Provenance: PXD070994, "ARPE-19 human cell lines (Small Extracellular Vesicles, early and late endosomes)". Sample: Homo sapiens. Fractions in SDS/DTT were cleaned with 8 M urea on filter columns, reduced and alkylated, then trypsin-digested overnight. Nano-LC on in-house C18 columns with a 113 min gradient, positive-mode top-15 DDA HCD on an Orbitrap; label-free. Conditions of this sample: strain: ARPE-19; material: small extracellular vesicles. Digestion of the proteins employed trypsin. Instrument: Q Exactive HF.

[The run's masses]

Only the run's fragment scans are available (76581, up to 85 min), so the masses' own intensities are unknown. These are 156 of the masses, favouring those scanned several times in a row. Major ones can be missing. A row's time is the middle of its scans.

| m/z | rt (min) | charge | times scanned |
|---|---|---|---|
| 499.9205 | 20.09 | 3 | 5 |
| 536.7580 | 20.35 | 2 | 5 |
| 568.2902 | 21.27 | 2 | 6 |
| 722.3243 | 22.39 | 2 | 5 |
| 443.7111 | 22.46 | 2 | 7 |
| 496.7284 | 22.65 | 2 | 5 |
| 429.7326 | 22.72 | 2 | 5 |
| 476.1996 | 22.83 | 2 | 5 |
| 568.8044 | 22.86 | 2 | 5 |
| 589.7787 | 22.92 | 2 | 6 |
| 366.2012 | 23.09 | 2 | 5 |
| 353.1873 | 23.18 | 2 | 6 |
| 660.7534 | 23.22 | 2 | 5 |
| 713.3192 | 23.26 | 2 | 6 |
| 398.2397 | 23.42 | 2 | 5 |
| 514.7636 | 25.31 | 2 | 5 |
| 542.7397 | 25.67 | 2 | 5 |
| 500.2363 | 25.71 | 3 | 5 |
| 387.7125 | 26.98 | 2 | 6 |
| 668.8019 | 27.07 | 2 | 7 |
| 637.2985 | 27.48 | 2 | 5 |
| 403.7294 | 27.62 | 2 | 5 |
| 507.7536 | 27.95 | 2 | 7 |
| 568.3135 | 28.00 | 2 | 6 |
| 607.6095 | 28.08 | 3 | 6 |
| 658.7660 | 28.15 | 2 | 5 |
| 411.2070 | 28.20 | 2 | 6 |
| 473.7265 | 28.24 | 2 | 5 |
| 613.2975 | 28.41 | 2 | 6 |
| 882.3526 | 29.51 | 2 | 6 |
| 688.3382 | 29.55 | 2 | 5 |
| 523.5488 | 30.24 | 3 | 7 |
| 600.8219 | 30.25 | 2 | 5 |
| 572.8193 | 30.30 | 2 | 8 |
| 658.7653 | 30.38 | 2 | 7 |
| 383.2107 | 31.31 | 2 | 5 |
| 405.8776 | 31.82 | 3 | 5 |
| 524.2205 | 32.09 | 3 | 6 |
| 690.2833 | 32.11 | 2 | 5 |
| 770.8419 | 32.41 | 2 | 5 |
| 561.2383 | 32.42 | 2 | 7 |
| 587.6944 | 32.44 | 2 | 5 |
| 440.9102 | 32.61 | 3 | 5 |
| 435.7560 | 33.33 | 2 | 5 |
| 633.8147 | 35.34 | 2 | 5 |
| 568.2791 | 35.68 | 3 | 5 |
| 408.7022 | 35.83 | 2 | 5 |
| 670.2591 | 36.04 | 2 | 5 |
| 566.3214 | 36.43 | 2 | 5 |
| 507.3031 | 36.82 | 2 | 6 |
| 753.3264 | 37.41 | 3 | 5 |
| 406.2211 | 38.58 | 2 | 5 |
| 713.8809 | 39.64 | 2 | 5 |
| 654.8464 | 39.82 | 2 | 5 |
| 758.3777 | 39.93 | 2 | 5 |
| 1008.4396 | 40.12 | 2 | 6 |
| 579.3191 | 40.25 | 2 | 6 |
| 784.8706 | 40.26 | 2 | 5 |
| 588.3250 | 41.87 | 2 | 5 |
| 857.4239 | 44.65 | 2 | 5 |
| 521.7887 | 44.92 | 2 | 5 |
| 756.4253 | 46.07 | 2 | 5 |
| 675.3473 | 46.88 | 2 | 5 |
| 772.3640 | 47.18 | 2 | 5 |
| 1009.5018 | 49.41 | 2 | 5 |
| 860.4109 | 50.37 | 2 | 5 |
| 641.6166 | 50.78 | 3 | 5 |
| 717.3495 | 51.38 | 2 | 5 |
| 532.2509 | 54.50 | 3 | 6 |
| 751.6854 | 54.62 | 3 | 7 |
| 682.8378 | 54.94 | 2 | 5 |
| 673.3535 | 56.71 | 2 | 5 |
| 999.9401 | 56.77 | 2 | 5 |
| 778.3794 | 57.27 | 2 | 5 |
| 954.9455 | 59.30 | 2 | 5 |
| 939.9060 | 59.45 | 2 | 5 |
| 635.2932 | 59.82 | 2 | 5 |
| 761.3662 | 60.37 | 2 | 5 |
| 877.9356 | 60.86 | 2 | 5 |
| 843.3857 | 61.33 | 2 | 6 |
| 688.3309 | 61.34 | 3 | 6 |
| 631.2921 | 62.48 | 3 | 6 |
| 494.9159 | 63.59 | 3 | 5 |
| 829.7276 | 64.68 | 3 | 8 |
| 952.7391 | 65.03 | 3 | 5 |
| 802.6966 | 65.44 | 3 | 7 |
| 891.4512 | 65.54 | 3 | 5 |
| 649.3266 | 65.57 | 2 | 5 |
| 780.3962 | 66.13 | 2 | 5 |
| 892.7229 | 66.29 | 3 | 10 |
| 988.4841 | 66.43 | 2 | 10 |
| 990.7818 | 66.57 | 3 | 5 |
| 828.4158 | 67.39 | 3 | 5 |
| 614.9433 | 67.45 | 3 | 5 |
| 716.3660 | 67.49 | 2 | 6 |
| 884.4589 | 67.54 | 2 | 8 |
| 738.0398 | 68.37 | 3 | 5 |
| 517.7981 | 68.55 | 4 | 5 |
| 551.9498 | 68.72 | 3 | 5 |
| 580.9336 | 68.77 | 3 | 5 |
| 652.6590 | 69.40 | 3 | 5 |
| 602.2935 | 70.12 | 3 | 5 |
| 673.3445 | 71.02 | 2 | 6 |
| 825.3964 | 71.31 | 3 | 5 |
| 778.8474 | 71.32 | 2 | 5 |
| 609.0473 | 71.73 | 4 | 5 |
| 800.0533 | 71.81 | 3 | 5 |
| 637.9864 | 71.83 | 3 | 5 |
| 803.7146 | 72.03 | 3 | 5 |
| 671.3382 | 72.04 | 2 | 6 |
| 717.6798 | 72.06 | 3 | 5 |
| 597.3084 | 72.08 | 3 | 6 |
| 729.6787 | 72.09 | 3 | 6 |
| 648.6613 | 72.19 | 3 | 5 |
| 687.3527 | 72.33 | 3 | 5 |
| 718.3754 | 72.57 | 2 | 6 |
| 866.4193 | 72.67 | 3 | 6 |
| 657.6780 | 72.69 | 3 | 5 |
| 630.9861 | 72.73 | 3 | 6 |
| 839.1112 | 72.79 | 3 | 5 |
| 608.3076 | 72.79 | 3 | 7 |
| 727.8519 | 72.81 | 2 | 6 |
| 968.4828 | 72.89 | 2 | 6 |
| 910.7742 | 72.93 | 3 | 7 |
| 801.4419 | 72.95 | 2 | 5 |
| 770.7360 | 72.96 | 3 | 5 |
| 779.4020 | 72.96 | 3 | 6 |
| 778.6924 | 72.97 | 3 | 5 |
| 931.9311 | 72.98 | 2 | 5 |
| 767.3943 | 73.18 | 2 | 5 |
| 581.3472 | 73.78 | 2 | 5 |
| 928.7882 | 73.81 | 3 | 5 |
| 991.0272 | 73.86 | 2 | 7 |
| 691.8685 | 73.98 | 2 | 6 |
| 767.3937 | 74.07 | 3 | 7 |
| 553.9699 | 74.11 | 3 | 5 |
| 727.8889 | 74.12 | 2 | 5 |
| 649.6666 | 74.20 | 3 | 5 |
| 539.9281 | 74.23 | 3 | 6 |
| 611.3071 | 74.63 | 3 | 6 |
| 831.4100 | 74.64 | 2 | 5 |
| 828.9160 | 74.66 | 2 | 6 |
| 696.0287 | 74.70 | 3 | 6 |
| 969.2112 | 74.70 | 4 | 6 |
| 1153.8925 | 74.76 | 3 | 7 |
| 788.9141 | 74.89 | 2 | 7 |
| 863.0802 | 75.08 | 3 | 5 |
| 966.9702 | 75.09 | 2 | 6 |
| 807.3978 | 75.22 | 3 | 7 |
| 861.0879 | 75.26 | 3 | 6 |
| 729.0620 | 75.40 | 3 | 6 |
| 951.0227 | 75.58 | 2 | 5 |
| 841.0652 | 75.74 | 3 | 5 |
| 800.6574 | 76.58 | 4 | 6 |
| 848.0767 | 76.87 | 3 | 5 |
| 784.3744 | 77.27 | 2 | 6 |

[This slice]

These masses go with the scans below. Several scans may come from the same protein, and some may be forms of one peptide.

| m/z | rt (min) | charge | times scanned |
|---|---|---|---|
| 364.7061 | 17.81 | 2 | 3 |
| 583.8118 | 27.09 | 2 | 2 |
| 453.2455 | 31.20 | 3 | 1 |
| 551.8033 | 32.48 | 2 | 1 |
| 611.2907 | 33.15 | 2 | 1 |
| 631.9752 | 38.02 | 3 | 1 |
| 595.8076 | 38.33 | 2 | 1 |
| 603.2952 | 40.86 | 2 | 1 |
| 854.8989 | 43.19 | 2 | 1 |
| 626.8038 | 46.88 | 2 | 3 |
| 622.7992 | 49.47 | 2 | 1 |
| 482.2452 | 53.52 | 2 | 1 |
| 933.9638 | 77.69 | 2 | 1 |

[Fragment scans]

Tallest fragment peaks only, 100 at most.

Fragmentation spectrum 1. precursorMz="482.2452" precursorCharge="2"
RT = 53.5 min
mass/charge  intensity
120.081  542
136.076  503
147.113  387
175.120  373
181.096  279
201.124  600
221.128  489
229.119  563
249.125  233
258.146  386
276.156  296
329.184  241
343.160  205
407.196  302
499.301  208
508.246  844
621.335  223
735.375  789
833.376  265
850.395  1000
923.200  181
Ions assigned:
147.11,y1+
276.16,y2+
407.20,y3+
508.25,y4+
621.34,y5+
735.38,y6+
850.40,y7+
229.12,b2+
343.16,b3+
258.15,y2-H2O+
833.38,y7-NH3+
201.12,a2+
329.18,int NLT
Peptide: LDNLTMEK
Confidence: 0.99
Protein: Keratin, type I cytoskeletal 9 (KRT9, P35527) (or a close relative), a common contaminant

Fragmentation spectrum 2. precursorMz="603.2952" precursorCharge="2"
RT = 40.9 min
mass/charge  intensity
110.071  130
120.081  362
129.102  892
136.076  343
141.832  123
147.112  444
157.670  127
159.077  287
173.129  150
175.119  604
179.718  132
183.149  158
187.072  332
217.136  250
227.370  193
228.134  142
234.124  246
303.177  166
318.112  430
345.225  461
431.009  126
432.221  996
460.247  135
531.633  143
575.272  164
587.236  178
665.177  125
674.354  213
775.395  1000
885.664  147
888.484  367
Ions assigned:
175.12,y1+
345.23,y3+
460.25,y4+
575.27,y5+
674.35,y6+
775.40,y7+
888.48,y8+
187.07,b2+
318.11,b3+
159.08,a2+
Peptide: DAMITVDDGIR
Confidence: 0.99
Protein: Epidermal growth factor receptor kinase substrate 8 (EPS8, Q12929)

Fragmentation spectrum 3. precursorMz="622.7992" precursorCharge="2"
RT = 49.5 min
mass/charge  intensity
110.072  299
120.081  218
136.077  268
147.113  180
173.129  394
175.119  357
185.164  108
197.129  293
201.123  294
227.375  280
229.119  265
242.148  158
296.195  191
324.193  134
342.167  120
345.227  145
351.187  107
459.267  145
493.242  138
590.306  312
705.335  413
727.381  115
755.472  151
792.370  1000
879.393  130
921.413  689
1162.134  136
Ions assigned:
175.12,y1+
345.23,y3+
459.27,y4+
590.31,y5+
705.34,y6+
792.37,y7+
921.41,y8+
324.19,b3+
197.13,a2+
296.20,a3+
201.12,int VE-CO
229.12,int VE
Peptide: [Gln->pyro-Glu]-QLVESDMNGLR
Confidence: 0.99

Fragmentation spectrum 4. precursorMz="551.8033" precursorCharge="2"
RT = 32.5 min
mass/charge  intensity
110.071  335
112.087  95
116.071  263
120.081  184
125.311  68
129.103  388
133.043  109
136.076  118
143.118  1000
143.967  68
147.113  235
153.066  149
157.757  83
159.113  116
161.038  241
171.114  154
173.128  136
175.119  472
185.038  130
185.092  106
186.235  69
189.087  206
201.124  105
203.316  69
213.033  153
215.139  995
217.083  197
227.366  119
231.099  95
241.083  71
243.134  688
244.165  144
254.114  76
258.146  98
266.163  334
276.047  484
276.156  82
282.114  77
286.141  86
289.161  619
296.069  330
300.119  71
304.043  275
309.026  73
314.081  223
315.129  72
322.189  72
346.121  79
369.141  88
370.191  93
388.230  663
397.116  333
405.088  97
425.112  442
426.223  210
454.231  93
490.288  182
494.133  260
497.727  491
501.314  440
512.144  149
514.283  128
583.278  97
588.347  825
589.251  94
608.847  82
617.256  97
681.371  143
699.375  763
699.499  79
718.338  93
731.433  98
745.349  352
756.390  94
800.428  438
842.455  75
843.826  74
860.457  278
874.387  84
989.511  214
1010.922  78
Ions assigned:
147.11,y1+
276.16,y2+
490.29,y4+
731.43,y6+
989.51,y8+
243.13,b2+
129.10,y1-H2O+
258.15,y2-H2O+
842.46,y7-H2O+
215.14,a2+
Peptide: IEEQLTLEK
Confidence: 0.85
Protein: Leukocyte elastase inhibitor (SERPINB1, P30740)

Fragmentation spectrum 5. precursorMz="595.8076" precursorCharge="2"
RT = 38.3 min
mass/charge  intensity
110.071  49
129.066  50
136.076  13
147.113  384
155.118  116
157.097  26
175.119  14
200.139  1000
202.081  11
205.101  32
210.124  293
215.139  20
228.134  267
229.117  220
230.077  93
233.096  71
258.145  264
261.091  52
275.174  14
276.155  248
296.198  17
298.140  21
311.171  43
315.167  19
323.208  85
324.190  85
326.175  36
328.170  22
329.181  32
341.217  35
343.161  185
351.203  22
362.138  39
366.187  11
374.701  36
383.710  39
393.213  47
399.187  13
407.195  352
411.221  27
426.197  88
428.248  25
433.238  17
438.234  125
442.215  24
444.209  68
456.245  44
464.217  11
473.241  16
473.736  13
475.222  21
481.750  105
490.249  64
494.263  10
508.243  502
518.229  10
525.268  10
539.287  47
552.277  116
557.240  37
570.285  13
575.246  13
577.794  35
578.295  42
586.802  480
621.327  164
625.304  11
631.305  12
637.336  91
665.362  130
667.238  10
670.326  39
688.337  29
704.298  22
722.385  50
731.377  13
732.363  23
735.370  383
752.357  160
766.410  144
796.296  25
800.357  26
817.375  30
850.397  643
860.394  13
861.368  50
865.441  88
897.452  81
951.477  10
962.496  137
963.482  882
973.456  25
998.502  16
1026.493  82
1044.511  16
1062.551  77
Against scan 1, the neutral mass is about 227.12 Da heavier. The peaks in common include scan 1's y1+, y2+, y3+, y4+, y5+, y6+ and y7+. Shifted by that mass: scan 1's b2+ to 456.25 (b4+ here), b3+ to 570.29 (b5+ here).
Ions assigned:
147.11,y1+
276.16,y2+
407.20,y3+
508.24,y4+
621.33,y5+
735.37,y6+
850.40,y7+
963.48,y8+
1062.55,y9+
228.13,b2+
341.22,b3+
456.25,b4+
570.29,b5+
1044.51,b9+
258.15,y2-H2O+
473.24,y8-H2O++
473.74,y8-NH3++
210.12,b2-H2O+
323.21,b3-H2O+
324.19,b3-NH3+
438.23,b4-H2O+
552.28,b5-H2O+
665.36,b6-H2O+
766.41,b7-H2O+
897.45,b8-H2O+
1026.49,b9-H2O+
200.14,a2+
428.25,a4+
586.80,precursor-H2O++
202.08,int DN-CO
205.10,int TM-CO
215.14,int LT
229.12,int LD
230.08,int DN
233.10,int TM
261.09,int ME
311.17,int NLT-H2O
329.18,int NLT
343.16,int LDN
362.14,int TME
444.21,int DNLT
475.22,int LTME
Peptide: QVLDNLTMEK
Confidence: 0.99
Protein: Keratin, type I cytoskeletal 9 (KRT9, P35527) (or a close relative), a common contaminant

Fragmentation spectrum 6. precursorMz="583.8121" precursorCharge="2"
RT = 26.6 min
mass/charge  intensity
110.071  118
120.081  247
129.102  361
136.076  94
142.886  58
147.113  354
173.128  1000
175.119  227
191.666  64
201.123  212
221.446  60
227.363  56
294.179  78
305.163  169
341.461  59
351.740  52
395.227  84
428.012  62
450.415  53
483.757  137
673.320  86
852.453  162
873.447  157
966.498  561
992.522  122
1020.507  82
Ions assigned:
147.11,y1+
294.18,y2+
395.23,y3+
852.45,y7+
966.50,y8+
483.76,y8++
201.12,b2+
673.32,b6+
873.45,b8+
1020.51,b9+
129.10,y1-H2O+
173.13,a2+
120.08,immonium F
Peptide: SLNSDRVTFK
Confidence: 0.99
Protein: Antithrombin-III (SERPINC1, P41361, Bos taurus), a common contaminant

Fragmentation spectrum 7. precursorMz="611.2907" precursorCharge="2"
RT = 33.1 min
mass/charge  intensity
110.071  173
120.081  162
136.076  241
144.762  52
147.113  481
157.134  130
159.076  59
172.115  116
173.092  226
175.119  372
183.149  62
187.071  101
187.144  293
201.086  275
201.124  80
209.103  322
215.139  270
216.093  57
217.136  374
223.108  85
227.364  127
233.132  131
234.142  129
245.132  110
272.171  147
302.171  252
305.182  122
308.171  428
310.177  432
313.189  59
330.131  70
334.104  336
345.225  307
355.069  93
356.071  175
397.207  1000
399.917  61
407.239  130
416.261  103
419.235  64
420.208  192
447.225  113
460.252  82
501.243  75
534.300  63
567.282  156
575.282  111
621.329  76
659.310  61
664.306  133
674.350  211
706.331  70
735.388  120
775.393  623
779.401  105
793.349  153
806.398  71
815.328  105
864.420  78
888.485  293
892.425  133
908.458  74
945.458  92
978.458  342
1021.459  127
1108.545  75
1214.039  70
Compared with scan 2, this peptide measures about 15.99 Da heavier. Shared peaks include scan 2's b2+, y1+, y3+, y4+, y5+, y6+, y7+ and y8+. Shifted by that mass: scan 2's b3+ to 334.10.
Ions assigned:
175.12,y1+
345.23,y3+
460.25,y4+
575.28,y5+
674.35,y6+
775.39,y7+
888.49,y8+
187.07,b2+
334.10,b3+
159.08,a2+
330.13,int VDD
Peptide: DAM[Oxidation]ITVDDGIR
Confidence: 0.99
Protein: Epidermal growth factor receptor kinase substrate 8 (EPS8, Q12929)

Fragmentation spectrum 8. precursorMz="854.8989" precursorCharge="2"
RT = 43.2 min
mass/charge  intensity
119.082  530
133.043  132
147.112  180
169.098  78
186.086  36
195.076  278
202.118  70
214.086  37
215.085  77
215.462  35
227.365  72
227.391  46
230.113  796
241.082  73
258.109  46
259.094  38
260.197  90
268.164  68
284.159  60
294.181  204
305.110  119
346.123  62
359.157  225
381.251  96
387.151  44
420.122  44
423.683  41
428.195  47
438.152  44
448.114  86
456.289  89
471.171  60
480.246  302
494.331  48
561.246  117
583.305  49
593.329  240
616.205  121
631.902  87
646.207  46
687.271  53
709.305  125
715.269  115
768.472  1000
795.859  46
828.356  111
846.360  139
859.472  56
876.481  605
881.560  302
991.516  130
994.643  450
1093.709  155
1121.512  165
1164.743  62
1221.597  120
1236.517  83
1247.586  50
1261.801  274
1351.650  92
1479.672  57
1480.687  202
Ions assigned:
147.11,y1+
294.18,y2+
480.25,y4+
593.33,y5+
876.48,y8+
991.52,y9+
1221.60,y11+
1479.67,y13+
230.11,b2+
359.16,b3+
795.86,y14-NH3++
471.17,b4-NH3+
202.12,a2+
284.16,int PSV
346.12,int TED
387.15,int QEE
583.31,int PSVIGE
Peptide: TQEETEDPSVIGEFK
Confidence: 0.99
Protein: Dysferlin (DYSF, O75923)

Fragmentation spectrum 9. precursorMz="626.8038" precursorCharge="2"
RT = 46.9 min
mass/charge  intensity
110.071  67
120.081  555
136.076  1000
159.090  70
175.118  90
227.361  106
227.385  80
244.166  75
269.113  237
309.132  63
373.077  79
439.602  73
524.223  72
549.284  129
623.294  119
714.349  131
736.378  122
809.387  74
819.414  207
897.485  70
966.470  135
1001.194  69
Ions assigned:
269.11,y2+
309.13,b3+
524.22,b5+
623.29,b6+
736.38,b7+
819.41,b8-H2O+
110.07,immonium H
120.08,immonium F
136.08,immonium Y
Peptide: GNHQSVLTFYS
Confidence: 0.80
Protein: Solute carrier family 12 member 2 (SLC12A2, P55011), if the peptide is right

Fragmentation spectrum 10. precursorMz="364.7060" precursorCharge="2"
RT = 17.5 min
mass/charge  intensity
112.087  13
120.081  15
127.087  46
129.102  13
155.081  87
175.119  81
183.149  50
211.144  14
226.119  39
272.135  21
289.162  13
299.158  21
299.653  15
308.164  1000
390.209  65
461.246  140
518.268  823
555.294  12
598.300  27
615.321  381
Ions assigned:
175.12,y1+
289.16,y2+
390.21,y3+
461.25,y4+
518.27,y5+
615.32,y6+
308.16,y6++
211.14,b2+
272.14,y2-NH3+
598.30,y6-NH3+
299.16,y6-H2O++
299.65,y6-NH3++
183.15,a2+
127.09,int PG-CO
155.08,int PG
226.12,int PGA
112.09,immonium R-NH3
Peptide: IPGATNR
Confidence: 0.99
Protein: Antithrombin-III (SERPINC1, P41361, Bos taurus), a common contaminant

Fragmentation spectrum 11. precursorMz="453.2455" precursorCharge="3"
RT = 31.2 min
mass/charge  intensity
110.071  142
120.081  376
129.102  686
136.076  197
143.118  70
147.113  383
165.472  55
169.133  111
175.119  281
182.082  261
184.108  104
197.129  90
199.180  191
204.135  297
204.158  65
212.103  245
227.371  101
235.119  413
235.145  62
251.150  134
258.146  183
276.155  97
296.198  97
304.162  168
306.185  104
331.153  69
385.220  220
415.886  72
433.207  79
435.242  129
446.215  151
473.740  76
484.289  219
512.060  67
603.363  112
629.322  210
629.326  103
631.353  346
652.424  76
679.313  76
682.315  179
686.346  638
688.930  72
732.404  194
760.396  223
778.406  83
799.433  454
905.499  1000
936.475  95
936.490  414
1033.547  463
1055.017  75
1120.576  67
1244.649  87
Ions assigned:
175.12,y1+
304.16,y2+
433.21,y3+
629.33,y5+
686.35,y6+
799.43,y7+
936.49,y8+
1033.55,y9+
1244.65,y11+
446.22,int PNPH
110.07,immonium H
Peptide: IPNPHLGPVEER
Confidence: 0.99
Protein: Dysferlin (DYSF, O75923)

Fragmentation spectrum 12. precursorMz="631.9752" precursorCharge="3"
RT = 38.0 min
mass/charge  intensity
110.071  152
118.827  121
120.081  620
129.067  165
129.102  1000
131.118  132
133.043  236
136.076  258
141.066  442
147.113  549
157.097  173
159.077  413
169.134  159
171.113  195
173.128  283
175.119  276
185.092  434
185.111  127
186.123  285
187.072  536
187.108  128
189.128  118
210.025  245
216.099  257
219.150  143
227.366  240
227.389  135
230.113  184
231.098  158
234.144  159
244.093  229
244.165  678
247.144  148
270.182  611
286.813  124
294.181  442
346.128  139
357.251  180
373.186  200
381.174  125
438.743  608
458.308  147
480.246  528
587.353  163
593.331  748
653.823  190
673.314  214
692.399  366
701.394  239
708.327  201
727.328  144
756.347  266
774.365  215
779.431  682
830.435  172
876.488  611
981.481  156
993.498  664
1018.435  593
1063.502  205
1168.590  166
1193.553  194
Against scan 8, the neutral mass is about 185.12 Da heavier. Recurring here: that scan's y1+, y2+, y4+, y5+ and y8+.
Ions assigned:
147.11,y1+
294.18,y2+
480.25,y4+
593.33,y5+
692.40,y6+
779.43,y7+
876.49,y8+
438.74,y8++
186.12,b2+
673.31,b6+
774.37,b7+
1018.44,b9+
129.10,y1-H2O+
756.35,b7-H2O+
270.18,int VIG
346.13,int TED
120.08,immonium F
Peptide: GKTQEETEDPSVIGEFK
Confidence: 0.99
Protein: Dysferlin (DYSF, O75923)

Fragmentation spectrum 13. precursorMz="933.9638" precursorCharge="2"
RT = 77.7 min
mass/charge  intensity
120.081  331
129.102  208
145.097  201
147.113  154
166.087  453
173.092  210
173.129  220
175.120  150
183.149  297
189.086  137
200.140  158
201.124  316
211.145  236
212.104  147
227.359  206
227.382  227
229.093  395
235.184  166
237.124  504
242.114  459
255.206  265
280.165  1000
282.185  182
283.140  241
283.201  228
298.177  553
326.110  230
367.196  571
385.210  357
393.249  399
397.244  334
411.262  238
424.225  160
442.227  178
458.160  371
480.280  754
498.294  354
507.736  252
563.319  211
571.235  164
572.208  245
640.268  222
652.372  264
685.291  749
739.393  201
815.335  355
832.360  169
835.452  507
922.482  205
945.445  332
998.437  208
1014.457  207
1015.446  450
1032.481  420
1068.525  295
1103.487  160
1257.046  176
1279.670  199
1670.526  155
Ions assigned:
166.09,y1+
237.12,y2+
835.45,y8+
922.48,y9+
229.09,b2+
458.16,b4+
572.21,b5+
685.29,b6+
832.36,b7+
945.45,b8+
1032.48,b9+
326.11,b3-NH3+
815.34,b7-NH3+
1014.46,b9-H2O+
1015.45,b9-NH3+
280.17,int LSP-H2O
298.18,int LSP
385.21,int SPLS
411.26,int LSPL
498.29,int PLSIS
120.08,immonium F
Peptide: NNNDNIFLSPLSISTAF
Confidence: 0.99
Protein: Antithrombin-III (SERPINC1, P41361, Bos taurus), a common contaminant

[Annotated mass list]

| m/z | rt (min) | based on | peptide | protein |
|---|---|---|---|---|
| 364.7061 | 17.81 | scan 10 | IPGATNR | SERPINC1 of Bos taurus, a contaminant |
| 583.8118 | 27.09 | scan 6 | SLNSDRVTFK | SERPINC1 of Bos taurus, a contaminant |
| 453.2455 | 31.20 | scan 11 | IPNPHLGPVEER | DYSF |
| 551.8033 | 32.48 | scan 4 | IEEQLTLEK | SERPINB1 |
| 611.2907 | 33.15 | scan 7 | DAM[Oxidation]ITVDDGIR | EPS8 |
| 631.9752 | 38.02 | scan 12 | GKTQEETEDPSVIGEFK | DYSF |
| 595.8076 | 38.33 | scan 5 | QVLDNLTMEK | KRT9 (or a close relative), a contaminant |
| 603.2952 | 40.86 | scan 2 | DAMITVDDGIR | EPS8 |
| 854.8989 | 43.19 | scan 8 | TQEETEDPSVIGEFK | DYSF |
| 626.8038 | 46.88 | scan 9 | GNHQSVLTFYS (uncertain) | SLC12A2, if the peptide is right |
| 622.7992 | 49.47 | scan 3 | [Gln->pyro-Glu]-QLVESDMNGLR | - |
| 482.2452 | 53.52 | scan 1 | LDNLTMEK | KRT9 (or a close relative), a contaminant |
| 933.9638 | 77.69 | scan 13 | NNNDNIFLSPLSISTAF | SERPINC1 of Bos taurus, a contaminant |

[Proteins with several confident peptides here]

- Scans 1 and 5: 2 peptides of Keratin, type I cytoskeletal 9 (KRT9, P35527), a common contaminant. These scans cover residues 262-271 of its 623 residues.
- Scans 6, 10 and 13: 3 peptides of Antithrombin-III (SERPINC1, P41361, Bos taurus), a common contaminant. These scans cover residues 73-79, 104-120 and 427-436 of its 465 residues.
- Scans 8, 11 and 12: 3 peptides of Dysferlin (DYSF, O75923). These scans cover residues 1530-1546 and 1738-1749 of its 2080 residues.